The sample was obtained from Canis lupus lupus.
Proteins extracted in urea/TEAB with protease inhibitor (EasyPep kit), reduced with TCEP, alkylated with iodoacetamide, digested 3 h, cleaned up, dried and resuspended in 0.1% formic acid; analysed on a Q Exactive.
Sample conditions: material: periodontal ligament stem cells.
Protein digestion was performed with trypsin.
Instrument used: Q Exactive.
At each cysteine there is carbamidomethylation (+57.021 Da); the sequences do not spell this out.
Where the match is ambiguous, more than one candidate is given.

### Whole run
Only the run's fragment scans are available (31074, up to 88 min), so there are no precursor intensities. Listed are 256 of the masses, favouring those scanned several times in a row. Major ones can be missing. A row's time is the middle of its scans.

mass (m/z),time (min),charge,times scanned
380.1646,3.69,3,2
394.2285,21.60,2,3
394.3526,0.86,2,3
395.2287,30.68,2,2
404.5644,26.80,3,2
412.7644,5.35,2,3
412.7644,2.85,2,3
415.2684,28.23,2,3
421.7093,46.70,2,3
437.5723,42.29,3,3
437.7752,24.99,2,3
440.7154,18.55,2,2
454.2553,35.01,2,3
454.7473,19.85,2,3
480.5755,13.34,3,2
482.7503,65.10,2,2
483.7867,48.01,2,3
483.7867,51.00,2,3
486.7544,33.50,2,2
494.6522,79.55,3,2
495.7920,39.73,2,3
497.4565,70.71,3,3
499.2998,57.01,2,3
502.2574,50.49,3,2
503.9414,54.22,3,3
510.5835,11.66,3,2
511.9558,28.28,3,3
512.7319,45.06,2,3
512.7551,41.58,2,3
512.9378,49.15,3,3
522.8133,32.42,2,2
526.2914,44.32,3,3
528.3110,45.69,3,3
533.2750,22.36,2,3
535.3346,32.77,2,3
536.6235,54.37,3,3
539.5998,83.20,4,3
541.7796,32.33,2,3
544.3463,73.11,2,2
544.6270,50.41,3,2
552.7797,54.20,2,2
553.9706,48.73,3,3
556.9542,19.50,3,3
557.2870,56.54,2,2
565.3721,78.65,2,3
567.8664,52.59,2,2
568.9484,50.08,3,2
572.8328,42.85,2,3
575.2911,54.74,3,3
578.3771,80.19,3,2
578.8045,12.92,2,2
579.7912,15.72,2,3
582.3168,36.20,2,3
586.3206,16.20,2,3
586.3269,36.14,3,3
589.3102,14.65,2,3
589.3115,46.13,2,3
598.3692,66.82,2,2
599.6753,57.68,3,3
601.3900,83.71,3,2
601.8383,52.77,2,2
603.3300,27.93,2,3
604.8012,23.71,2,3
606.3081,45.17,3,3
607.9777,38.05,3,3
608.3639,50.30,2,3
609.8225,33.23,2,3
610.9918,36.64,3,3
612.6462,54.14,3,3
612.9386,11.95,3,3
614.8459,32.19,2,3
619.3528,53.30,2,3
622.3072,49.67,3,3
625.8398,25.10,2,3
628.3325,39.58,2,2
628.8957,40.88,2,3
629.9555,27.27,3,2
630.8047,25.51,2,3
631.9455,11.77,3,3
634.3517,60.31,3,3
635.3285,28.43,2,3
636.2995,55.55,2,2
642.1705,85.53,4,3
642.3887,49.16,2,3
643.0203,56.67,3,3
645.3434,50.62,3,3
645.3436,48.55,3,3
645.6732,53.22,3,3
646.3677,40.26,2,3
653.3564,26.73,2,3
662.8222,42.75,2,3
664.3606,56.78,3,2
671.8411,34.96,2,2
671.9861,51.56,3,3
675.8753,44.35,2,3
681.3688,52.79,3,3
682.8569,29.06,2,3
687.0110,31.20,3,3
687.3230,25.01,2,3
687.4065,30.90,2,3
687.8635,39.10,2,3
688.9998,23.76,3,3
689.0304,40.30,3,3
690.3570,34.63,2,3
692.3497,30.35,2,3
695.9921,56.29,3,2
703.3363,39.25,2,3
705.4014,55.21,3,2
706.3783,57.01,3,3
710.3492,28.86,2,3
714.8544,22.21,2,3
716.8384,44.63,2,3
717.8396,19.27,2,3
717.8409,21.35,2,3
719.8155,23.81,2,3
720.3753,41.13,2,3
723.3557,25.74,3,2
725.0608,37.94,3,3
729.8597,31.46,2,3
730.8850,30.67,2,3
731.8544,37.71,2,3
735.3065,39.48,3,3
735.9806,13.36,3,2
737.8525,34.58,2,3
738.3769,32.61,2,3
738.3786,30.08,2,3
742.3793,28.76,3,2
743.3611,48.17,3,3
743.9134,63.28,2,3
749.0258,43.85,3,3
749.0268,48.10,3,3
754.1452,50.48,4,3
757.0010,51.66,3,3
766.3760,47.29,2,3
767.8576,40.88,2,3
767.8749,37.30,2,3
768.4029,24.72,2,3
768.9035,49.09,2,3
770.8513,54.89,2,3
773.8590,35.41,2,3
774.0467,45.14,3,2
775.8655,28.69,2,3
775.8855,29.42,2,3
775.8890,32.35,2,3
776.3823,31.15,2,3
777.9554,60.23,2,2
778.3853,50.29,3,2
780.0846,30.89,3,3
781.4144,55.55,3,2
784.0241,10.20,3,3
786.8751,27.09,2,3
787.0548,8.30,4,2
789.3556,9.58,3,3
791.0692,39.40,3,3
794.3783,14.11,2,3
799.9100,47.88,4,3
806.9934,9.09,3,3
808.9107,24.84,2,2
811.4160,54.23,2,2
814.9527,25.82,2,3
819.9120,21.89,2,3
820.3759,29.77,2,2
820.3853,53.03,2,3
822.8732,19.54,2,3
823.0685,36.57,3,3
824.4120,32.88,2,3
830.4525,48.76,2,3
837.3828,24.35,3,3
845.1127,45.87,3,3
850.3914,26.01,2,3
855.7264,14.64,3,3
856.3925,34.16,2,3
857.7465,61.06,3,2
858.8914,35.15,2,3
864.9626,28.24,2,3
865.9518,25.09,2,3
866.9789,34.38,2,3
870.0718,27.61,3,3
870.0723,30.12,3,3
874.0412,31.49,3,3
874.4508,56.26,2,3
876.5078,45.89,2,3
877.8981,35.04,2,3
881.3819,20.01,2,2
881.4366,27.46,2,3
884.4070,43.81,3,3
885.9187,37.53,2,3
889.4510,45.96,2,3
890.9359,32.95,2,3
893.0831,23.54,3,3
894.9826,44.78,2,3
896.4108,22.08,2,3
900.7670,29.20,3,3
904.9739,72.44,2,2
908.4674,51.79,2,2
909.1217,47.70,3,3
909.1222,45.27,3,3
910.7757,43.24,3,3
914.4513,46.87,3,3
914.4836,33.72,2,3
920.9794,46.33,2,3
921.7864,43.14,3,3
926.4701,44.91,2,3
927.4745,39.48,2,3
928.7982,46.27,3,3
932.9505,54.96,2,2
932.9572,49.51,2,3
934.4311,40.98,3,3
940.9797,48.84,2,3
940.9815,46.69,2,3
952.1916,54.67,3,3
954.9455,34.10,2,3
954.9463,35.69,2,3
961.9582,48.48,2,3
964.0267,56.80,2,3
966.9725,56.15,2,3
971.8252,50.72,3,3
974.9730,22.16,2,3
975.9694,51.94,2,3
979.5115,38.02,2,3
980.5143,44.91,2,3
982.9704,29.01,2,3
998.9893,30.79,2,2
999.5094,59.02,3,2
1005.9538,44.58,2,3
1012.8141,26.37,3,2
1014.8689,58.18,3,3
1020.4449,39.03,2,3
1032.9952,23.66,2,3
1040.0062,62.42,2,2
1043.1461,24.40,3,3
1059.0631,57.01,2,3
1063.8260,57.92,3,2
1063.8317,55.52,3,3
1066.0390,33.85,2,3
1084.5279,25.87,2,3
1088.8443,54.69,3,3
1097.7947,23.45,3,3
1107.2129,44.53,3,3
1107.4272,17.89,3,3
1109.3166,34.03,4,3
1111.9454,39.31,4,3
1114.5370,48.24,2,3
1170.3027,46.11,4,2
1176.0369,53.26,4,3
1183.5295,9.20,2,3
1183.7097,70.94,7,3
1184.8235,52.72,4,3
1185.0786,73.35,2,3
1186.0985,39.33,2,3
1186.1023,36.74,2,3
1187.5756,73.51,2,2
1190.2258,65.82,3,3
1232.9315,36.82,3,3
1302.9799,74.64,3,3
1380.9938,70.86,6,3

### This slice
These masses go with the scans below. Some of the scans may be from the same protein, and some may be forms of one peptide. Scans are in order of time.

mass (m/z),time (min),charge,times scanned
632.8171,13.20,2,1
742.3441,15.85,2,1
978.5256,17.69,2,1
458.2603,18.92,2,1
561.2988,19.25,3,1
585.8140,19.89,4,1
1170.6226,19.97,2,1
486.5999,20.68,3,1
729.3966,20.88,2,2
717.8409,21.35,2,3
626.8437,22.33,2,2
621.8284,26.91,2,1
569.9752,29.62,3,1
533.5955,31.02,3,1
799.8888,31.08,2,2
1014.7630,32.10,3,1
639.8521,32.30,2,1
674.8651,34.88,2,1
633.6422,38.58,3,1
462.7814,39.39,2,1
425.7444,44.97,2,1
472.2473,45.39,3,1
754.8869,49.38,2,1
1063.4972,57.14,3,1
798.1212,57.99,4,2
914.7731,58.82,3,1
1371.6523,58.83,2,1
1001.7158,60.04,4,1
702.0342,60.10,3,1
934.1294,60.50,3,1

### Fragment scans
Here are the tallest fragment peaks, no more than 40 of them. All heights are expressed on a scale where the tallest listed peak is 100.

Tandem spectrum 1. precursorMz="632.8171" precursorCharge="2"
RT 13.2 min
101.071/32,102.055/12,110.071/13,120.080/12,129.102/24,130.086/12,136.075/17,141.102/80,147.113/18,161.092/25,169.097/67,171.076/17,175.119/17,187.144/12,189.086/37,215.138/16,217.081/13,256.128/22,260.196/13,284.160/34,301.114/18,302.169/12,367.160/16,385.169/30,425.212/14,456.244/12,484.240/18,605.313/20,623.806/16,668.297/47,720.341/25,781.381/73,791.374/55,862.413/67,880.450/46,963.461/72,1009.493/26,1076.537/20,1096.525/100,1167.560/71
Explained peaks:
102.06 → immonium E
129.10 → y1-H2O
130.09 → y1-NH3
147.11 → y1
161.09 → a2
171.08 → b2-H2O
189.09 → b2
260.20 → y2
284.16 → b3-H2O
302.17 → b3
456.24 → b5-H2O
605.31 → y5
623.81 → parent-H2O(2+)
720.34 → y6
791.37 → y7
862.41 → y8
963.46 → y9
1076.54 → y10
Likeliest peptide: TSLTAADSEELK
Est. probability: 0.99
Alternative assignments: nothing close
Protein: Calcium homeostasis modulator family member 5 (CALHM5, A0A8C0PW10)

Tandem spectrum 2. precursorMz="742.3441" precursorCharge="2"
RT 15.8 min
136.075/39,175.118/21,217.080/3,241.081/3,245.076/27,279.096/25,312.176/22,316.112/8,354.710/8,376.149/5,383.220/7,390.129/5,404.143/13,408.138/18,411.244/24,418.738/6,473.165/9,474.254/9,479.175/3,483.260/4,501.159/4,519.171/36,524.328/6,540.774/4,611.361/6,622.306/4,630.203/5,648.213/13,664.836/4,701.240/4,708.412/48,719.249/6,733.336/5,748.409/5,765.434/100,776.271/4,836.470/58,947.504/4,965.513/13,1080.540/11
Explained peaks:
136.08 → immonium Y
175.12 → y1
217.08 → int. DE-CO
241.08 → b2
245.08 → int. DE
279.10 → int. YD
312.18 → y2
316.11 → int. DEA
354.71 → y6(2+)
376.15 → a3
383.22 → y7(2+)
390.13 → int. EYD-H2O
404.14 → b3
408.14 → int. EYD
411.24 → y3
418.74 → y8(2+)
474.25 → y9-H2O(2+)
479.18 → int. YDEA
483.26 → y9(2+)
501.16 → b4-H2O
519.17 → b4
524.33 → y4
540.77 → y10(2+)
611.36 → y5
622.31 → y11(2+)
630.20 → b5-H2O
648.21 → b5
701.24 → b6-H2O
708.41 → y6
719.25 → b6
733.34 → parent-H2O(2+)
748.41 → y7-NH3
765.43 → y7
776.27 → b7
836.47 → y8
947.50 → y9-H2O
965.51 → y9
1080.54 → y10
Likeliest peptide: (-17.03)-QEYDEAGPSIVHR
Est. probability: 0.99
Alternative assignments: nothing close
Protein: Actin alpha 2, smooth muscle (A0A8C0Z0G1)

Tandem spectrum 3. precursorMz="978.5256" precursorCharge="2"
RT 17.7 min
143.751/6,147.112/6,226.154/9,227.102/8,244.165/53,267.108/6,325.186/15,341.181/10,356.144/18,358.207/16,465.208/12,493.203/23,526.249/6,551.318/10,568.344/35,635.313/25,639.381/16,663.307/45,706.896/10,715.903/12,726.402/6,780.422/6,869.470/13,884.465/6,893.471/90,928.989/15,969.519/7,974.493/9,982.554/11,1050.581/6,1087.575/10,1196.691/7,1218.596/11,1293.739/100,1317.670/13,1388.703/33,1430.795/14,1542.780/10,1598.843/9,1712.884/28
Explained peaks:
147.11 → y1
226.15 → y2-H2O
227.10 → int. PE
244.17 → y2
267.11 → int. EH
325.19 → int. PLN
341.18 → y3-NH3
356.14 → int. PEE
358.21 → y3
465.21 → int. EHPT
493.20 → int. PEEH
526.25 → b5
551.32 → y5-NH3
568.34 → y5
635.31 → a6
639.38 → y6
663.31 → b6
706.90 → y13-H2O(2+)
715.90 → y13(2+)
780.42 → y14(2+)
869.47 → y8
884.47 → y16-H2O(2+)
893.47 → y16(2+)
928.99 → y17(2+)
969.52 → parent-H2O(2+)
974.49 → b9
982.55 → y9
1087.58 → b10
1196.69 → y11
1293.74 → y12
1317.67 → b12
1388.70 → b13
1430.80 → y13
1598.84 → b15
1712.88 → b16
Likeliest peptide: VAPEEHPTLLTEAPLNPK
Est. probability: 0.99
Alternative assignments: nothing close
Protein: Actin alpha 2, smooth muscle (A0A8C0Z0G1)

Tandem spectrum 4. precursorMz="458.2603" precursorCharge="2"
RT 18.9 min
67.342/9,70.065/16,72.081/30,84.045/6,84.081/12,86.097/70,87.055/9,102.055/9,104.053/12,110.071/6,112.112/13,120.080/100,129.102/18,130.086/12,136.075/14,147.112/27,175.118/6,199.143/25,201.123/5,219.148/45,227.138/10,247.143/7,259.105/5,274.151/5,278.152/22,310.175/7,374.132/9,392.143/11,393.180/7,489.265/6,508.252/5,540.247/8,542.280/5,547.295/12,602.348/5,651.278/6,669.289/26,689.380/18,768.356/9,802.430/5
Explained peaks:
84.08 → immonium K-NH3
86.10 → immonium L/I
87.06 → immonium N
112.11 → a1
129.10 → y1-H2O
130.09 → y1-NH3
147.11 → y1
199.14 → a2
227.14 → b2
489.27 → y4
542.28 → b5
602.35 → y5
689.38 → y6
Likeliest peptide: (+26.02)-LSSLDNLK
Est. probability: 0.60
Alternative assignments: nothing close
Protein: Cytoskeleton associated protein 4 (A0A8C0QFJ2), if the peptide is right

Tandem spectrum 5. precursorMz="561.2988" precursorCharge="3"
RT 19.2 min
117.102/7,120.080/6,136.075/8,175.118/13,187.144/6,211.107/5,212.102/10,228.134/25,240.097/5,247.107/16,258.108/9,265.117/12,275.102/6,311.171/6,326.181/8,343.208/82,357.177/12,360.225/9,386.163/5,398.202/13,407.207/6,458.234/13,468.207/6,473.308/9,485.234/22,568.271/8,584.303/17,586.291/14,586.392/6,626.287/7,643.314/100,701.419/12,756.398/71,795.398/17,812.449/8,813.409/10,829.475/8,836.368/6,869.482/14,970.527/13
Explained peaks:
175.12 → y1
211.11 → b2-NH3
228.13 → b2
240.10 → int. QE-H2O
258.11 → int. QE
326.18 → y3-NH3
343.21 → y3
357.18 → b3
386.16 → int. QEQ
458.23 → y4
468.21 → b4-NH3
485.23 → b4
584.30 → b5
586.29 → y5
626.29 → y6-NH3
643.31 → y6
756.40 → y7
795.40 → b7-H2O
813.41 → b7
869.48 → y8
970.53 → y9
Likeliest peptide: VQEQVQTLLGQDPAR
Est. probability: 0.99
Alternative assignments: nothing close
Protein: Cytoskeleton associated protein 4 (A0A8C0QFJ2)
Further peaks fit a co-eluting peptide: EYQDLLNVK (2+, m/z 561.30): y3 360.23, y4 473.31, y5 586.39, y6 701.42, y7 829.48

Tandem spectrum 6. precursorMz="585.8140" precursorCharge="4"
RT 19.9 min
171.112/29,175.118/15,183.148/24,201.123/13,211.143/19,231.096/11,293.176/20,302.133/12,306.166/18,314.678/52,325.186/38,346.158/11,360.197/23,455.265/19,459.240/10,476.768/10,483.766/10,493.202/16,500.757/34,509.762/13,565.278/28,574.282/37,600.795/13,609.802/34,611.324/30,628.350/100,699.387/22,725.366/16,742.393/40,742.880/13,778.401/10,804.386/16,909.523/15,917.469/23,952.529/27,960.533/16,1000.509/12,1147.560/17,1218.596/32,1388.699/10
Explained peaks:
171.11 → b2
175.12 → y1
183.15 → int. PL-CO
211.14 → int. PL
231.10 → int. TE
302.13 → int. TEA
306.17 → y5-NH3(2+)
314.68 → y5(2+)
325.19 → int. PLN
360.20 → y3
476.77 → y8(2+)
493.20 → int. PEEH
611.32 → y5-NH3
628.35 → y5
725.37 → y6-NH3
742.39 → y6
952.53 → y8
1388.70 → b13
Likeliest peptide: VAPEEHPTLLTEAPLNPK(+43.01)ANR
Est. probability: 0.40
Alternative assignments: nothing close
Protein: Actin alpha 2, smooth muscle (A0A8C0Z0G1), if the peptide is right

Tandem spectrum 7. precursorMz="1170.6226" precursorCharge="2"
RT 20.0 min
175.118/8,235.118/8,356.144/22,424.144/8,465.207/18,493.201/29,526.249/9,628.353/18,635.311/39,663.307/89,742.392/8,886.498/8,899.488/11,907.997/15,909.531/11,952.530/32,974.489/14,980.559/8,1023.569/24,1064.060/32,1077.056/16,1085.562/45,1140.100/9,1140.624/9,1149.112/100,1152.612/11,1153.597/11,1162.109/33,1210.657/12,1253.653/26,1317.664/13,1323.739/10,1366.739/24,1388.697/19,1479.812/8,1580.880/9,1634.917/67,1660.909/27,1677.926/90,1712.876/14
Against scan 3, the neutral mass is about 384.19 Da heavier. The peaks in common include scan 3's b5, b6, b9, b12, b13 and b16. Shifted by that mass: scan 3's y2 to 628.35 (y5 here), y3 to 742.39 (y6 here), y5 to 952.53 (y8 here), y6 to 1023.57 (y9 here), y8 to 1253.65 (y11 here).
Explained peaks:
175.12 → y1
235.12 → int. HP
356.14 → int. PEE
465.21 → int. EHPT
493.20 → int. PEEH
526.25 → b5
628.35 → y5
635.31 → a6
663.31 → b6
742.39 → y6
899.49 → y16-NH3(2+)
908.00 → y16(2+)
952.53 → y8
974.49 → b9
1023.57 → y9
1077.06 → y19-NH3(2+)
1085.56 → y19(2+)
1152.61 → y10
1162.11 → parent-NH3(2+)
1253.65 → y11
1317.66 → b12
1366.74 → y12
1388.70 → b13
1479.81 → y13
1580.88 → y14
1660.91 → y15-NH3
1677.93 → y15
1712.88 → b16
Likeliest peptide: VAPEEHPTLLTEAPLNPK(+43.01)ANR
Est. probability: 0.85
Alternative assignments: nothing close
Protein: Actin alpha 2, smooth muscle (A0A8C0Z0G1)

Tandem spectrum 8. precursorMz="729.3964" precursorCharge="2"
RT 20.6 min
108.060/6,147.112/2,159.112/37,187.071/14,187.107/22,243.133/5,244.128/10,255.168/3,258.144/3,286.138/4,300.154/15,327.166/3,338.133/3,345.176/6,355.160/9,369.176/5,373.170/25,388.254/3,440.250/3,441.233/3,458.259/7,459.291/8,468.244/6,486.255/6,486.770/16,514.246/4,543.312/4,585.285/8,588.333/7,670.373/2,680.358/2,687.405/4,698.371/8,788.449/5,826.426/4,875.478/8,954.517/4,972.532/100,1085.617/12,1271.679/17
Explained peaks:
147.11 → y1
159.11 → a2
187.07 → int. GE
187.11 → b2
243.13 → int. EL
244.13 → b3
258.14 → y2-NH3
286.14 → int. VGE
300.15 → int. GEL
345.18 → a4
355.16 → b4-H2O
373.17 → b4
388.25 → y3
458.26 → a5
459.29 → y4
468.24 → b5-H2O
486.26 → b5
486.77 → y9(2+)
514.25 → int. PSTVE
543.31 → y10(2+)
585.29 → int. PSTVEA
588.33 → y5
670.37 → y6-NH3
687.41 → y6
788.45 → y7
875.48 → y8
954.52 → y9-H2O
972.53 → y9
1085.62 → y10
1271.68 → y12
Likeliest peptide: SVGELPSTVEALQK
Est. probability: 0.99
Alternative assignments: nothing close
Protein: Cytoskeleton associated protein 4 (A0A8C0QFJ2)

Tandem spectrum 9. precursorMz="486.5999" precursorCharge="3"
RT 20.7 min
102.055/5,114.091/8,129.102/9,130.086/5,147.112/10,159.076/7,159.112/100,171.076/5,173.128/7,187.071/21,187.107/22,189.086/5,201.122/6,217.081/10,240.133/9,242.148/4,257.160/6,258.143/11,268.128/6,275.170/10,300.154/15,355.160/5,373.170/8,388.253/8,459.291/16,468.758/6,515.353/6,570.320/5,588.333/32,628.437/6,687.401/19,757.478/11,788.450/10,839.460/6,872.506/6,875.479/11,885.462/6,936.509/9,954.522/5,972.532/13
Same neutral mass as scan 8, in a different charge state and at about the same time. Shared peaks include that scan's y1, y3, y4, y5, y6, y7, y8 and y9.
Explained peaks:
102.06 → immonium E
129.10 → y1-H2O
130.09 → y1-NH3
147.11 → y1
159.08 → int. GE-CO
159.11 → a2
171.08 → int. ST-H2O
173.13 → int. TV-CO
187.07 → int. GE
187.11 → b2
189.09 → int. ST
201.12 → int. TV
242.15 → int. LQ
257.16 → y2-H2O
258.14 → y2-NH3
275.17 → y2
300.15 → int. GEL
355.16 → b4-H2O
373.17 → b4
388.25 → y3
459.29 → y4
570.32 → y5-H2O
588.33 → y5
687.40 → y6
788.45 → y7
875.48 → y8
954.52 → y9-H2O
972.53 → y9
Likeliest peptide: SVGELPSTVEALQK
Est. probability: 0.99
Alternative assignments: nothing close
Protein: Cytoskeleton associated protein 4 (A0A8C0QFJ2)

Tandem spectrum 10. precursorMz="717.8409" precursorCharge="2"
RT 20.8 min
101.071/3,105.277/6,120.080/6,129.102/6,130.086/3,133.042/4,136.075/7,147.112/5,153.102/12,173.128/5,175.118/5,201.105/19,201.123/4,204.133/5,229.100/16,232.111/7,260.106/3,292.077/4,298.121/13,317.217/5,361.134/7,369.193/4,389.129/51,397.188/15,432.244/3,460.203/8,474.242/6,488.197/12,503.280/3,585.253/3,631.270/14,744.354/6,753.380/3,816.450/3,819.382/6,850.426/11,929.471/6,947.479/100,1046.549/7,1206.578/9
Explained peaks:
129.10 → y1-H2O
130.09 → y1-NH3
133.04 → immonium C(cam)
136.08 → immonium Y
147.11 → y1
201.11 → a2
204.13 → y2
229.10 → b2
232.11 → int. CV-CO
260.11 → int. CV
292.08 → int. MC
317.22 → y3
361.13 → a3
389.13 → b3
432.24 → y4
460.20 → a4
474.24 → y9(2+)
488.20 → b4
503.28 → y5
585.25 → b5
631.27 → int. PPSYAD
753.38 → y7
850.43 → y8
929.47 → y9-H2O
947.48 → y9
1046.55 → y10
1206.58 → y11
Likeliest peptide: PMCVPPSYADLGK
Est. probability: 0.85
Alternative assignments: nothing close

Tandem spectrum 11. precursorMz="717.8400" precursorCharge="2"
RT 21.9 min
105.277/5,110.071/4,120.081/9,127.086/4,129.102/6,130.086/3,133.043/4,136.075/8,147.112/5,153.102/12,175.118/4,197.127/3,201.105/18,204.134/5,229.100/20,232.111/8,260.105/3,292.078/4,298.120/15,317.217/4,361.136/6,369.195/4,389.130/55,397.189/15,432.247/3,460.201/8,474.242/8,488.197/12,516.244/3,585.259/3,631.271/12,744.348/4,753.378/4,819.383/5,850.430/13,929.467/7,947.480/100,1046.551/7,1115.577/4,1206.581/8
The same precursor as scan 10. Recurring here: scan 10's y3, y4, y7, y8, y9, y9(2+), y10 and y11.
Explained peaks:
129.10 → y1-H2O
130.09 → y1-NH3
133.04 → immonium C(cam)
136.08 → immonium Y
147.11 → y1
197.13 → int. VP
201.11 → a2
204.13 → y2
229.10 → b2
232.11 → int. CV-CO
260.11 → int. CV
292.08 → int. MC
317.22 → y3
361.14 → a3
389.13 → b3
432.25 → y4
460.20 → a4
474.24 → y9(2+)
488.20 → b4
516.24 → int. PPSYA
631.27 → int. PPSYAD
753.38 → y7
850.43 → y8
929.47 → y9-H2O
947.48 → y9
1046.55 → y10
1206.58 → y11
Likeliest peptide: PMCVPPSYADLGK
Est. probability: 0.85
Alternative assignments: nothing close

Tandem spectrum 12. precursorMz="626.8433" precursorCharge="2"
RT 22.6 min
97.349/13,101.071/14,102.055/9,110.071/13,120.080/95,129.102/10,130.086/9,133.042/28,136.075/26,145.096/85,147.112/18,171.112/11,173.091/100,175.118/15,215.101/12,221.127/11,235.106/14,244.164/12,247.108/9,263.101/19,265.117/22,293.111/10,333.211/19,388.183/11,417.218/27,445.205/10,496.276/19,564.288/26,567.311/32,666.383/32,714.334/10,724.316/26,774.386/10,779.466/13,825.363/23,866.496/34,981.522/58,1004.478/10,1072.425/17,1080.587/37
Explained peaks:
129.10 → y1-H2O
130.09 → y1-NH3
136.08 → immonium Y
145.10 → a2
147.11 → y1
171.11 → int. AV
173.09 → b2
215.10 → int. VD
235.11 → int. AY
244.16 → a3
333.21 → y3
496.28 → y4
567.31 → y5
666.38 → y6
779.47 → y7
866.50 → y8
981.52 → y9
1080.59 → y10
Likeliest peptide: TAVDSLVAYSVK
Est. probability: 0.99
Alternative assignments: nothing close
Protein: Cytoskeleton associated protein 4 (A0A8C0QFJ2)

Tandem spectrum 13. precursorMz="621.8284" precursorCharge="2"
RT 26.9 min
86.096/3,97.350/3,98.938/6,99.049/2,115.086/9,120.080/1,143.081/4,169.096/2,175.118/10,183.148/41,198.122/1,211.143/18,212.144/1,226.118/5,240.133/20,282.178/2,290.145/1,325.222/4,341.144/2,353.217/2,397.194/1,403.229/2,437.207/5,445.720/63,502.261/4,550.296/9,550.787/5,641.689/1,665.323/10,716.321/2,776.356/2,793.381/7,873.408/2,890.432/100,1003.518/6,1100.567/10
Explained peaks:
86.10 → immonium L/I
115.09 → a2
120.08 → immonium F
143.08 → b2
169.10 → int. AP
175.12 → y1
183.15 → int. PL-CO
198.12 → int. PQ-CO
211.14 → int. PL
226.12 → int. PQ
240.13 → b3
282.18 → int. APL
290.15 → y2
325.22 → a4
341.14 → int. PQD
353.22 → b4
397.19 → y6(2+)
403.23 → y3
437.21 → y7-NH3(2+)
445.72 → y7(2+)
502.26 → y8(2+)
550.30 → y4
550.79 → y9(2+)
665.32 → y5
716.32 → int. PQDFLD
776.36 → y6-NH3
793.38 → y6
873.41 → y7-NH3
890.43 → y7
1003.52 → y8
1100.57 → y9
Likeliest peptide: AAPLPQDFLDR
Est. probability: 0.99
Alternative assignments: nothing close
Protein: Cytoskeleton associated protein 4 (A0A8C0QFJ2)

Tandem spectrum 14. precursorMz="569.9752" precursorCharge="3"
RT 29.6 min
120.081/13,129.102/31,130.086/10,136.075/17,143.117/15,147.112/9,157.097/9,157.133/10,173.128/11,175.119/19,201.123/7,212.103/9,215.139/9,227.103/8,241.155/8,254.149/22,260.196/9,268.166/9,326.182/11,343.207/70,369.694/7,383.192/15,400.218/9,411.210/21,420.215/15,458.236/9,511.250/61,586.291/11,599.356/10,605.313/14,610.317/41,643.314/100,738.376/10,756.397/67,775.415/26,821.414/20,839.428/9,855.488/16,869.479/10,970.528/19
Against scan 5, the neutral mass is about 26.03 Da heavier. The peaks in common include scan 5's y1, y3, y4, y5, y6, y7, y8 and y9. Shifted by that mass: that scan's b5 to 610.32, b7 to 839.43.
Explained peaks:
175.12 → y1
215.14 → int. TL
254.15 → b2
326.18 → y3-NH3
343.21 → y3
369.69 → y7-H2O(2+)
383.19 → b3
458.24 → y4
511.25 → b4
586.29 → y5
610.32 → b5
643.31 → y6
738.38 → b6
756.40 → y7
821.41 → b7-H2O
839.43 → b7
869.48 → y8
970.53 → y9
Likeliest peptide: (+26.02)-VQEQVQTLLGQDPAR
Est. probability: 0.90
Alternative assignments: nothing close
Protein: Cytoskeleton associated protein 4 (A0A8C0QFJ2)

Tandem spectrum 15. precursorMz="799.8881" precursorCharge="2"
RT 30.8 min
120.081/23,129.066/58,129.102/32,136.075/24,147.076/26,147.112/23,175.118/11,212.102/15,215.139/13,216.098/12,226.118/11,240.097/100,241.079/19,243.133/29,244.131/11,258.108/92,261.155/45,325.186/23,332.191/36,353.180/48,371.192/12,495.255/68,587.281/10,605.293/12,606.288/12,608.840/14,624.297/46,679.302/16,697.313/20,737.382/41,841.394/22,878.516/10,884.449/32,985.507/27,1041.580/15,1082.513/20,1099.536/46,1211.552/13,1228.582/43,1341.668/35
Explained peaks:
120.08 → immonium F
129.10 → y1-H2O
136.08 → immonium Y
147.11 → y1
215.14 → int. LE-CO
216.10 → int. NT
240.10 → b2-H2O
241.08 → b2-NH3
243.13 → int. LE
244.13 → y2-NH3
258.11 → b2
261.16 → y2
332.19 → y3
353.18 → b3-H2O
371.19 → b3
495.26 → y4
606.29 → y5-H2O
624.30 → y5
697.31 → b6-H2O
737.38 → y6
884.45 → y7
1082.51 → y9-NH3
1099.54 → y9
1211.55 → y10-NH3
1228.58 → y10
1341.67 → y11
Likeliest peptide: EQLENTFLEYANK
Est. probability: 0.99
Alternative assignments: nothing close
Protein: Calcium homeostasis modulator family member 5 (CALHM5, A0A8C0PW10)

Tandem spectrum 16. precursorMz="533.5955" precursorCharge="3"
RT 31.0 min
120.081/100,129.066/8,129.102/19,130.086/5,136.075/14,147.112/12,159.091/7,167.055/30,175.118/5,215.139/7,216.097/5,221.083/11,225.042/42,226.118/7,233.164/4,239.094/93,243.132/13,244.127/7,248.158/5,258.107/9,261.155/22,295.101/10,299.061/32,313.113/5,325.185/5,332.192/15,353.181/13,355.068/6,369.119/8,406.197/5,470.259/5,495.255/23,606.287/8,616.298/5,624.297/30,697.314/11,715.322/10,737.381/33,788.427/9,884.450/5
The same neutral mass as scan 15, at another charge and at about the same time. Shared peaks include scan 15's b2, y1, y2, y3, y4, y5, y6 and y7.
Explained peaks:
120.08 → immonium F
129.10 → y1-H2O
130.09 → y1-NH3
136.08 → immonium Y
147.11 → y1
215.14 → int. LE-CO
216.10 → int. NT
243.13 → int. LE
244.13 → y2-NH3
258.11 → b2
261.16 → y2
332.19 → y3
353.18 → b3-H2O
406.20 → int. LEY
495.26 → y4
606.29 → y5-H2O
624.30 → y5
697.31 → b6-H2O
715.32 → b6
737.38 → y6
884.45 → y7
Likeliest peptide: EQLENTFLEYANK
Est. probability: 0.99
Alternative assignments: nothing close
Protein: Calcium homeostasis modulator family member 5 (CALHM5, A0A8C0PW10)

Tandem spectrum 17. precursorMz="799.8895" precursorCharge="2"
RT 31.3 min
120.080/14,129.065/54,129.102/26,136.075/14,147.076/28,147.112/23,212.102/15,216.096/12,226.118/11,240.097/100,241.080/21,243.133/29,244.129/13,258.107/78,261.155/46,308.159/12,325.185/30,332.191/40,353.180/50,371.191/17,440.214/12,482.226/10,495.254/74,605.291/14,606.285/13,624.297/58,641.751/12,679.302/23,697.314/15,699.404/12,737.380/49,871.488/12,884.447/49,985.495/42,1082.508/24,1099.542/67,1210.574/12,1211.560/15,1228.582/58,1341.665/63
The same neutral mass as scan 16, at another charge and at about the same time. Shared peaks include that scan's b2, y1, y2, y3, y4, y5, y6 and y7.
Explained peaks:
120.08 → immonium F
129.10 → y1-H2O
136.08 → immonium Y
147.11 → y1
216.10 → int. NT
240.10 → b2-H2O
241.08 → b2-NH3
243.13 → int. LE
244.13 → y2-NH3
258.11 → b2
261.16 → y2
332.19 → y3
353.18 → b3-H2O
371.19 → b3
482.23 → b4-H2O
495.25 → y4
606.29 → y5-H2O
624.30 → y5
697.31 → b6-H2O
737.38 → y6
884.45 → y7
985.50 → y8
1082.51 → y9-NH3
1099.54 → y9
1210.57 → y10-H2O
1211.56 → y10-NH3
1228.58 → y10
1341.67 → y11
Likeliest peptide: EQLENTFLEYANK
Est. probability: 0.99
Alternative assignments: nothing close
Protein: Calcium homeostasis modulator family member 5 (CALHM5, A0A8C0PW10)

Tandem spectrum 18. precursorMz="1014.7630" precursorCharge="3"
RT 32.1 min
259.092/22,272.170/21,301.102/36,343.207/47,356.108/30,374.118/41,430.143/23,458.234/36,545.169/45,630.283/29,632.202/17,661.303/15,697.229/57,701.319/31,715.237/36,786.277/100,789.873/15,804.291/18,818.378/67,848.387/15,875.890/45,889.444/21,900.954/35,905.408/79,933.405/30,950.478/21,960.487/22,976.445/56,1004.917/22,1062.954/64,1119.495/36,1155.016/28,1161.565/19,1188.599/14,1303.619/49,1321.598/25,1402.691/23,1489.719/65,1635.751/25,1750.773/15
Explained peaks:
272.17 → y2
343.21 → y3
458.23 → y4
630.28 → y6
701.32 → y7
789.87 → y16(2+)
848.39 → y8
905.41 → y9
976.45 → y10
Likeliest peptide: (+42.01)-CEEETTALVCDNGSGLCKAGFAGDDAPR
Est. probability: 0.85
Alternative assignments: nothing close
Protein: a variant or close relative of Actin alpha 2, smooth muscle (A0A8C0Z0G1)

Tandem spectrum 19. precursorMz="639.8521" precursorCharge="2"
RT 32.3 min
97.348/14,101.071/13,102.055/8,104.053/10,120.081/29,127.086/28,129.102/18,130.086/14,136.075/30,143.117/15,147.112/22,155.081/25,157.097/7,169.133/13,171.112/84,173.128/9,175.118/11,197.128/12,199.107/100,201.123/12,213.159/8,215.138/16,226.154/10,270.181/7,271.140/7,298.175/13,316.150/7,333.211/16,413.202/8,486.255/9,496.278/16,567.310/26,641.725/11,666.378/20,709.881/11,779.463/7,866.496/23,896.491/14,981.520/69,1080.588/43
Compared with scan 12, the neutral mass is about 26.02 Da heavier. Shared peaks include scan 12's y3, y4, y5, y6, y7, y8, y9 and y10. Shifted by that mass: scan 12's b2 to 199.11.
Explained peaks:
129.10 → y1-H2O
130.09 → y1-NH3
136.08 → immonium Y
147.11 → y1
171.11 → a2
173.13 → int. SL-CO
199.11 → b2
201.12 → int. SL
213.16 → int. LV
270.18 → a3
298.18 → b3
316.15 → int. DSL
333.21 → y3
413.20 → b4
496.28 → y4
567.31 → y5
666.38 → y6
779.46 → y7
866.50 → y8
981.52 → y9
1080.59 → y10
Likeliest peptide: (+26.02)-TAVDSLVAYSVK
Est. probability: 0.65
Alternative assignments: nothing close
Protein: Cytoskeleton associated protein 4 (A0A8C0QFJ2), if the peptide is right

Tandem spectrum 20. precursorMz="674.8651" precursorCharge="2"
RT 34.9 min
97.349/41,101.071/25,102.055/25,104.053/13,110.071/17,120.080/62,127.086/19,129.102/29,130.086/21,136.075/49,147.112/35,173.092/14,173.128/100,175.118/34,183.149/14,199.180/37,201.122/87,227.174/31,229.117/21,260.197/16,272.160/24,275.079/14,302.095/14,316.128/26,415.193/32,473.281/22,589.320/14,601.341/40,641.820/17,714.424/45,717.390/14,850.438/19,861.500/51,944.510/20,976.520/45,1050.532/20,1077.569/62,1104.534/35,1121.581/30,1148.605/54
Explained peaks:
101.07 → immonium Q
120.08 → immonium F
173.09 → int. AT
173.13 → a2
175.12 → y1
201.12 → b2
272.16 → b3
473.28 → y4
601.34 → y5
714.42 → y6
861.50 → y7
976.52 → y8
1077.57 → y9
1148.61 → y10
Likeliest peptide: SLATDFIQQGIR
Est. probability: 0.99
Alternative assignments: nothing close
Protein: Dehydrogenase/reductase SDR family member 6 (BDH2, A0A8C0TKU5)

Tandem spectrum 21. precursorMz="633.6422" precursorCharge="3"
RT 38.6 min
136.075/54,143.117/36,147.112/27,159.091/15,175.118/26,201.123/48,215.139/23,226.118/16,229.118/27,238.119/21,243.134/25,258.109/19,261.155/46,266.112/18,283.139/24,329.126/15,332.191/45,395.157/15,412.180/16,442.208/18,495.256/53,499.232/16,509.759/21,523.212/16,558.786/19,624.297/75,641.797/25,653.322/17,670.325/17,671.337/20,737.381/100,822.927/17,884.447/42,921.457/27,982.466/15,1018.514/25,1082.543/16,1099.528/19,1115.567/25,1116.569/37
Against scan 16, the neutral mass is about 300.14 Da heavier. The peaks in common include that scan's y1, y2, y3, y4, y5, y6 and y7.
Explained peaks:
136.08 → immonium Y
147.11 → y1
215.14 → int. LE-CO
243.13 → int. LE
258.11 → int. EQ
261.16 → y2
283.14 → b2-H2O
332.19 → y3
412.18 → b3-H2O
495.26 → y4
499.23 → b8-H2O(2+)
624.30 → y5
653.32 → b5-H2O
671.34 → b5
737.38 → y6
884.45 → y7
1099.53 → y9
Likeliest peptide: EK(+43.01)EQLENTFLEYANK
Est. probability: 0.90
Alternative assignments: nothing close
Protein: Calcium homeostasis modulator family member 5 (CALHM5, A0A8C0PW10)

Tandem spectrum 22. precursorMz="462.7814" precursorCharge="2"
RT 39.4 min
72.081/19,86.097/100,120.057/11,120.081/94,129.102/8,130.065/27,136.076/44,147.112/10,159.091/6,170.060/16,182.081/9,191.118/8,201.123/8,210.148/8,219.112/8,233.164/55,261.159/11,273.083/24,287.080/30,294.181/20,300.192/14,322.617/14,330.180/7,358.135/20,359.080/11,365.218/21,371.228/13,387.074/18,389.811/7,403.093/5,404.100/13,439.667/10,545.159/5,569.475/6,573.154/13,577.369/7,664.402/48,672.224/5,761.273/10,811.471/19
Explained peaks:
72.08 → immonium V
86.10 → immonium L/I
120.08 → immonium F
129.10 → y1-H2O
147.11 → y1
191.12 → int. AF-CO
201.12 → int. SL
219.11 → int. AF
233.16 → a2
261.16 → b2
294.18 → y2
300.19 → int. SLV
330.18 → b3-H2O
365.22 → y3
371.23 → int. SLVA
577.37 → y5
664.40 → y6
811.47 → y7
Likeliest peptide: LFSLVAFK
Est. probability: 0.99
Alternative assignments: nothing close
Protein: Calcium homeostasis modulator family member 5 (CALHM5, A0A8C0PW10)

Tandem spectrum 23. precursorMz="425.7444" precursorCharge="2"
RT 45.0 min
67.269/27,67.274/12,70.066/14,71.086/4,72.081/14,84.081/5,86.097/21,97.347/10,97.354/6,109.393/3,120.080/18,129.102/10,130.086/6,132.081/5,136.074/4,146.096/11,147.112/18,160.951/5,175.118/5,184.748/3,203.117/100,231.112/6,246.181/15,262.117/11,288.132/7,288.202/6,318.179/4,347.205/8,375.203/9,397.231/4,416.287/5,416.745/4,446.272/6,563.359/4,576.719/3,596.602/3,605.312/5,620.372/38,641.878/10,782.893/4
Explained peaks:
72.08 → immonium V
84.08 → immonium K-NH3
86.10 → immonium L/I
120.08 → immonium F
129.10 → y1-H2O
130.09 → y1-NH3
147.11 → y1
203.12 → a2
231.11 → b2
246.18 → y2
262.12 → int. GFG
288.13 → b3
318.18 → int. FGL
375.20 → int. GFGL
416.29 → y4
416.75 → parent-H2O(2+)
563.36 → y5
605.31 → b6
620.37 → y6
Likeliest peptide: (+26.02)-GFGFGLVK
Est. probability: 0.80
Alternative assignments: nothing close
Protein: Non-selective voltage-gated ion channel VDAC2 (VDAC2, A0A8P0SPB4), if the peptide is right

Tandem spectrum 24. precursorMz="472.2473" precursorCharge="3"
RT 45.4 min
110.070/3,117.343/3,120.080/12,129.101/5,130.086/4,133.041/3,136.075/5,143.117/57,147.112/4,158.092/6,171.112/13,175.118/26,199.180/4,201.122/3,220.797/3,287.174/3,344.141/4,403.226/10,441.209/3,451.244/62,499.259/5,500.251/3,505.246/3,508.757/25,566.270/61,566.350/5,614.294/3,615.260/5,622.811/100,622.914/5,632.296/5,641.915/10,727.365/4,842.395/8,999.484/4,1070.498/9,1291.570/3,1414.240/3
Explained peaks:
143.12 → a2
158.09 → y1-NH3
171.11 → b2
175.12 → y1
344.14 → int. LDD
403.23 → y3
451.24 → y7(2+)
499.26 → int. DLRN
508.76 → y8(2+)
566.27 → y9(2+)
622.81 → y10(2+)
632.30 → y5
999.48 → y8-NH3
Likeliest peptide: GLLDDLRNDLDR
Est. probability: 0.99
Alternative assignments: nothing close
Protein: Cytoskeleton associated protein 4 (A0A8C0QFJ2)

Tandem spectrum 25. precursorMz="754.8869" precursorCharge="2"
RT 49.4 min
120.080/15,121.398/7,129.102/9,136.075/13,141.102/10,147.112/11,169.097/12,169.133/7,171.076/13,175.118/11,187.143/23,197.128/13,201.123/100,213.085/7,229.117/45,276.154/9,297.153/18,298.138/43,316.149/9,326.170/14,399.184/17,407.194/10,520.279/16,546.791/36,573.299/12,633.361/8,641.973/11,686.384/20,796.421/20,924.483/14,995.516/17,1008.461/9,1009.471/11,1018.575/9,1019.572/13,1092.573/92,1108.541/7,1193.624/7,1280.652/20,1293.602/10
Explained peaks:
129.10 → y1-H2O
136.08 → immonium Y
141.10 → int. PA-CO
147.11 → y1
169.10 → int. PA
201.12 → a2
229.12 → b2
276.15 → y2
297.15 → int. PAQ
298.14 → b3-H2O
316.15 → b3
399.18 → b4-H2O
407.19 → y3
520.28 → y4
546.79 → y9(2+)
573.30 → int. PAQYL
633.36 → y5
686.38 → int. PAQYLL
796.42 → y6
924.48 → y7
995.52 → y8
1092.57 → y9
1193.62 → y10
1280.65 → y11
Likeliest peptide: DLSTPAQYLLMEK
Est. probability: 0.99
Alternative assignments: nothing close
Protein: Ras-related protein Rab-34 (RAB34, A0A8C0THW3)

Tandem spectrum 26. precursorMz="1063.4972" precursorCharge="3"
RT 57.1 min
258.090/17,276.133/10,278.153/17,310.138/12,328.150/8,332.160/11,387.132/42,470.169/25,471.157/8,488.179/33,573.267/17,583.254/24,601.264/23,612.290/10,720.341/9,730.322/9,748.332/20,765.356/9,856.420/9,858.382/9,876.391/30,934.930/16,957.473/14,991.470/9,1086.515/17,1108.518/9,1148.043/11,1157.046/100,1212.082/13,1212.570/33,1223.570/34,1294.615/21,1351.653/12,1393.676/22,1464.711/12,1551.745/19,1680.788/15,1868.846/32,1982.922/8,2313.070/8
Explained peaks:
258.09 → b2
276.13 → int. FQ
278.15 → y2
310.14 → int. PET-H2O
328.15 → int. PET
332.16 → int. PSF
387.13 → b3
470.17 → b4-H2O
488.18 → b4
573.27 → a5
583.25 → b5-H2O
601.26 → b5
612.29 → y10(2+)
720.34 → a6
730.32 → b6-H2O
748.33 → b6
856.42 → y7
858.38 → b7-H2O
876.39 → b7
934.93 → y17(2+)
957.47 → y8
991.47 → y18(2+)
1086.52 → y9
1108.52 → y20(2+)
1148.04 → y21-H2O(2+)
1157.05 → y21(2+)
1212.57 → y22-NH3(2+)
1223.57 → y10
1294.62 → y23(2+)
1393.68 → y12
1464.71 → y13
1551.75 → y14
1680.79 → y15
1868.85 → y17
2313.07 → y21
Likeliest peptide: CPETLFQPSFIGMESAGIHETTYNSIMK
Est. probability: 0.99
Alternative assignments: nothing close
Protein: Actin alpha 2, smooth muscle (A0A8C0Z0G1)

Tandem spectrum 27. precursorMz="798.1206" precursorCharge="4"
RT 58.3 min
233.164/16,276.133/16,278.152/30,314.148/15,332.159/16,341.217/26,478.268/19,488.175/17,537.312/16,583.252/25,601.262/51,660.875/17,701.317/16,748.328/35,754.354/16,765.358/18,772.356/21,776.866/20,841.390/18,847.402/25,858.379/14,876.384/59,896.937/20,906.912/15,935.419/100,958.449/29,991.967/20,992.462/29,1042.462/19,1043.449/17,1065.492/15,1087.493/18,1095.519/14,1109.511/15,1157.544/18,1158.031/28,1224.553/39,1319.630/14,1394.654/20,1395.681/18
Against scan 26, the neutral mass is about 0.98 Da heavier. Shared peaks include that scan's b4, b5, b6, b7 and y2. Shifted by that mass, divided by the ion's charge: scan 26's y8 to 958.45, y9 to 1087.49, y10 to 1224.55, y12 to 1394.65, y17(2+) to 935.42.
Explained peaks:
276.13 → int. FQ
278.15 → y2
314.15 → int. PSF-H2O
332.16 → int. PSF
478.27 → y4
488.18 → b4
583.25 → b5-H2O
601.26 → b5
748.33 → b6
776.87 → y14(2+)
841.39 → y15(2+)
858.38 → b7-H2O
876.38 → b7
906.91 → y16(2+)
935.42 → y17(2+)
958.45 → y8
991.97 → y18(2+)
992.46 → y18(2+) isotope
1042.46 → b9-H2O
1043.45 → b9-NH3
1065.49 → y19(2+)
1087.49 → y9
1157.54 → y21(2+)
1158.03 → b21-H2O(2+)
1224.55 → y10
1319.63 → y11-H2O
1394.65 → y12
Likeliest peptide: CPETLFQPSFIGMESAGIHETTYN(+0.98)SIMK
Est. probability: 0.95
Alternative assignments: nothing close
Protein: Actin alpha 2, smooth muscle (A0A8C0Z0G1)

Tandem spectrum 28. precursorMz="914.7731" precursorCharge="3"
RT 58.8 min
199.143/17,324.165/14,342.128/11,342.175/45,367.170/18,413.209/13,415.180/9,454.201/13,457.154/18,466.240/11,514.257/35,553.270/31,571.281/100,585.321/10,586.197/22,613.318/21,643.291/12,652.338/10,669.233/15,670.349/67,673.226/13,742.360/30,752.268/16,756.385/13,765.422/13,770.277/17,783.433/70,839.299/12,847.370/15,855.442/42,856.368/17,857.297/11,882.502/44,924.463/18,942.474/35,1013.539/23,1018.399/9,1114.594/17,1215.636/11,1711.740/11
Explained peaks:
199.14 → b2
324.17 → y3-H2O
342.13 → int. PED
342.18 → y3
367.17 → int. GTAH
413.21 → y4
415.18 → int. EDGL
457.15 → int. PEDD
514.26 → y5
553.27 → y6-H2O
571.28 → y6
585.32 → a6
586.20 → int. PEDDE
613.32 → b6
652.34 → y7-H2O
670.35 → y7
742.36 → b7
765.42 → y8-H2O
783.43 → y8
855.44 → b8
882.50 → y9
924.46 → b9-H2O
942.47 → b9
1013.54 → y10
1114.59 → y11
1215.64 → y12
1711.74 → b16-H2O
Likeliest peptide: VVEDGLELSPEDDETTMVLVGTAHSV
Est. probability: 0.99
Alternative assignments: nothing close
Protein: Calcium homeostasis modulator family member 5 (CALHM5, A0A8C0PW10)

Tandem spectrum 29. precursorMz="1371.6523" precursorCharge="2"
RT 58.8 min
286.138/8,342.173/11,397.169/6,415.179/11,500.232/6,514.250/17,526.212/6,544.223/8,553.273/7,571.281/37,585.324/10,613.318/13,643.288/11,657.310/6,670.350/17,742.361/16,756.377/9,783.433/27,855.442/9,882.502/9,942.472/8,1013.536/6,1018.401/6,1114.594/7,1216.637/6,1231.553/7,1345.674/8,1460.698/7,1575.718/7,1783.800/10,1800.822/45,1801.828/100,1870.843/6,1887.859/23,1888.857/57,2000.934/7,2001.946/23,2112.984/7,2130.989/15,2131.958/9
The same neutral mass as scan 28, in a different charge state and at about the same time. Shared peaks include that scan's b9, y3, y6, y7, y8, y9, y10 and y11.
Explained peaks:
286.14 → int. DGL
342.17 → y3
415.18 → int. EDGL
500.23 → b5
553.27 → y6-H2O
571.28 → y6
585.32 → a6
613.32 → b6
670.35 → y7
742.36 → b7
783.43 → y8
855.44 → b8
882.50 → y9
942.47 → b9
1013.54 → y10
1114.59 → y11
1800.82 → y17
1887.86 → y18
2000.93 → y19
Likeliest peptide: VVEDGLELSPEDDETTMVLVGTAHSV
Est. probability: 0.90
Alternative assignments: nothing close
Protein: Calcium homeostasis modulator family member 5 (CALHM5, A0A8C0PW10)

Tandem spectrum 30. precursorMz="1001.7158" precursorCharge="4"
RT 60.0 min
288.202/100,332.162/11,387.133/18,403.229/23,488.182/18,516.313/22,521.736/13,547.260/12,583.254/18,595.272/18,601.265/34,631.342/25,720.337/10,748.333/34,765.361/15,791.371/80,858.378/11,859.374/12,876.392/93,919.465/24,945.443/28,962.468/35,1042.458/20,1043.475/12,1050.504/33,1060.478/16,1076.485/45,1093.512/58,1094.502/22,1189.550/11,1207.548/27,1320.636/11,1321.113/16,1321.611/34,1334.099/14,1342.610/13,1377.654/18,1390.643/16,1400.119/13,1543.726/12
Explained peaks:
288.20 → y2
332.16 → int. PSF
387.13 → b3
403.23 → y3
488.18 → b4
516.31 → y4
547.26 → y8(2+)
583.25 → b5-H2O
601.27 → b5
631.34 → y5
720.34 → a6
748.33 → b6
791.37 → y6
858.38 → b7-H2O
859.37 → b7-NH3
876.39 → b7
945.44 → y7-NH3
962.47 → y7
1042.46 → b9-H2O
1060.48 → b9
1076.49 → y8-NH3
1093.51 → y8
1207.55 → b10
1320.64 → b11
1334.10 → y23-NH3(2+)
1342.61 → y23(2+)
1377.65 → b12
1390.64 → y11-NH3
Likeliest peptide: CPETLFQPSFIGMESAGIHETTYNSIMK(+43.01)CDIDIR
Est. probability: 0.40
Alternative assignments: nothing close
Protein: Actin alpha 2, smooth muscle (A0A8C0Z0G1), if the peptide is right

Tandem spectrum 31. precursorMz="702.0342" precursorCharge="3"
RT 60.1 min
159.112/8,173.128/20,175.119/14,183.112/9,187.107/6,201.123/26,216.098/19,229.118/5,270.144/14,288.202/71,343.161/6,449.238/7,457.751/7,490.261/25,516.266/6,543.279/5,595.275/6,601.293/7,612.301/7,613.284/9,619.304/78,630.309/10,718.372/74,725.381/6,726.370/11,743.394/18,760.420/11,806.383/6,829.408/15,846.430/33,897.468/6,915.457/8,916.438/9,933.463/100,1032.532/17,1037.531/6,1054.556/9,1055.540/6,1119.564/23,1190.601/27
Explained peaks:
159.11 → int. SV-CO
173.13 → a2
175.12 → y1
183.11 → b2-H2O
187.11 → int. SV
201.12 → b2
216.10 → int. SQ
229.12 → int. LD
270.14 → b3-H2O
288.20 → y2
343.16 → int. LDN
449.24 → b8-NH3(2+)
457.75 → b8(2+)
490.26 → y4
516.27 → b5
601.29 → y5-H2O
612.30 → b6-H2O
613.28 → b6-NH3
619.30 → y5
630.31 → b6
718.37 → y6
725.38 → b7-H2O
726.37 → b7-NH3
743.39 → b7
829.41 → y7-NH3
846.43 → y7
897.47 → b8-NH3
915.46 → y8-H2O
916.44 → y8-NH3
933.46 → y8
1032.53 → y9
1054.56 → b10-H2O
1055.54 → b10-NH3
1119.56 → y10
1190.60 → y11
Likeliest peptide: LSSLDNLK(+43.01)ASVSQVESDLR
Est. probability: 0.90
Alternative assignments: nothing close
Protein: Cytoskeleton associated protein 4 (A0A8C0QFJ2)

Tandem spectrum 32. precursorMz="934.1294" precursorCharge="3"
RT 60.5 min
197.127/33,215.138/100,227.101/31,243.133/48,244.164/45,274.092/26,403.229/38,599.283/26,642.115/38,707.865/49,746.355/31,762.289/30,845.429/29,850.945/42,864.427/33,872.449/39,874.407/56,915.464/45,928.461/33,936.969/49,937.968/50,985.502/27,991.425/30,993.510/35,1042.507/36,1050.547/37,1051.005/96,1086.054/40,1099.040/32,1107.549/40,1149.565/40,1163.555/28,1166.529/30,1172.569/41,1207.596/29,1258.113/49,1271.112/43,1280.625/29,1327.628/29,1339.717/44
Explained peaks:
215.14 → a2
243.13 → b2
403.23 → y3
707.87 → y12(2+)
872.45 → y15(2+)
936.97 → y16(2+)
993.51 → y17(2+)
1099.04 → y19-NH3(2+)
1107.55 → y19(2+)
1163.56 → y20-NH3(2+)
1271.11 → y22-NH3(2+)
Likeliest peptide: IETNENNLESAK(+43.01)GLLDDLRNDLDR
Est. probability: 0.35
Alternative assignments: nothing close
Protein: Cytoskeleton associated protein 4 (A0A8C0QFJ2), if the peptide is right

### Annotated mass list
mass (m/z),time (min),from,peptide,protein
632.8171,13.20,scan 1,TSLTAADSEELK,CALHM5
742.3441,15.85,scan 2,(-17.03)-QEYDEAGPSIVHR,"Actin alpha 2, smooth muscle (A0A8C0Z0G1)"
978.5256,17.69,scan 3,VAPEEHPTLLTEAPLNPK,"Actin alpha 2, smooth muscle (A0A8C0Z0G1)"
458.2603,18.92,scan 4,(+26.02)-LSSLDNLK (uncertain),"Cytoskeleton associated protein 4 (A0A8C0QFJ2), if the peptide is right"
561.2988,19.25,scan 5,VQEQVQTLLGQDPAR,Cytoskeleton associated protein 4 (A0A8C0QFJ2)
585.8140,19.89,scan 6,VAPEEHPTLLTEAPLNPK(+43.01)ANR (only a guess),"Actin alpha 2, smooth muscle (A0A8C0Z0G1), if the peptide is right"
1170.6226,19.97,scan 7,VAPEEHPTLLTEAPLNPK(+43.01)ANR,"Actin alpha 2, smooth muscle (A0A8C0Z0G1)"
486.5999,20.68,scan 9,SVGELPSTVEALQK,Cytoskeleton associated protein 4 (A0A8C0QFJ2)
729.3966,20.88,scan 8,SVGELPSTVEALQK,Cytoskeleton associated protein 4 (A0A8C0QFJ2)
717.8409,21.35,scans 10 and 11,PMCVPPSYADLGK,-
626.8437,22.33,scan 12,TAVDSLVAYSVK,Cytoskeleton associated protein 4 (A0A8C0QFJ2)
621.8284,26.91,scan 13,AAPLPQDFLDR,Cytoskeleton associated protein 4 (A0A8C0QFJ2)
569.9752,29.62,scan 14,(+26.02)-VQEQVQTLLGQDPAR,Cytoskeleton associated protein 4 (A0A8C0QFJ2)
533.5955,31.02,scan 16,EQLENTFLEYANK,CALHM5
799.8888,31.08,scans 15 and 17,EQLENTFLEYANK,CALHM5
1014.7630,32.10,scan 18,(+42.01)-CEEETTALVCDNGSGLCKAGFAGDDAPR,"a variant or close relative of Actin alpha 2, smooth muscle (A0A8C0Z0G1)"
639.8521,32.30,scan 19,(+26.02)-TAVDSLVAYSVK (uncertain),"Cytoskeleton associated protein 4 (A0A8C0QFJ2), if the peptide is right"
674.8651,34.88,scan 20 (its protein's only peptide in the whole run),SLATDFIQQGIR,BDH2 (rests on one peptide)
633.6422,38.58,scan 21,EK(+43.01)EQLENTFLEYANK,CALHM5
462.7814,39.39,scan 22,LFSLVAFK,CALHM5
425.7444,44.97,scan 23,(+26.02)-GFGFGLVK (uncertain),"VDAC2, if the peptide is right"
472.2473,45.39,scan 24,GLLDDLRNDLDR,Cytoskeleton associated protein 4 (A0A8C0QFJ2)
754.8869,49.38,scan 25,DLSTPAQYLLMEK,RAB34
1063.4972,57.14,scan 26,CPETLFQPSFIGMESAGIHETTYNSIMK,"Actin alpha 2, smooth muscle (A0A8C0Z0G1)"
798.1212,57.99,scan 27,CPETLFQPSFIGMESAGIHETTYN(+0.98)SIMK,"Actin alpha 2, smooth muscle (A0A8C0Z0G1)"
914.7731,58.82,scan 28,VVEDGLELSPEDDETTMVLVGTAHSV,CALHM5
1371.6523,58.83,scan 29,VVEDGLELSPEDDETTMVLVGTAHSV,CALHM5
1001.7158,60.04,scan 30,CPETLFQPSFIGMESAGIHETTYNSIMK(+43.01)CDIDIR (only a guess),"Actin alpha 2, smooth muscle (A0A8C0Z0G1), if the peptide is right"
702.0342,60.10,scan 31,LSSLDNLK(+43.01)ASVSQVESDLR,Cytoskeleton associated protein 4 (A0A8C0QFJ2)
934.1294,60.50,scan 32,IETNENNLESAK(+43.01)GLLDDLRNDLDR (only a guess),"Cytoskeleton associated protein 4 (A0A8C0QFJ2), if the peptide is right"

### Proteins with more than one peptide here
- Scans 1, 15, 16, 17, 21, 22, 28 and 29: 5 peptides of Calcium homeostasis modulator family member 5 (CALHM5, A0A8C0PW10). These scans cover residues 33-40, 161-172, 222-236 and 284-309 of its 309 residues.
- Scans 2, 3, 7, 18, 26 and 27: 5 peptides of Actin alpha 2, smooth muscle (A0A8C0Z0G1) or of its close relatives. Scans 6 and 30 may belong here too.
- Scans 5, 8, 9, 12, 13, 14, 24 and 31: 6 peptides of Cytoskeleton associated protein 4 (A0A8C0QFJ2). These scans cover residues 487-545, 549-560 and 573-584 of its 596 residues. Scans 4, 19 and 32 may belong here too.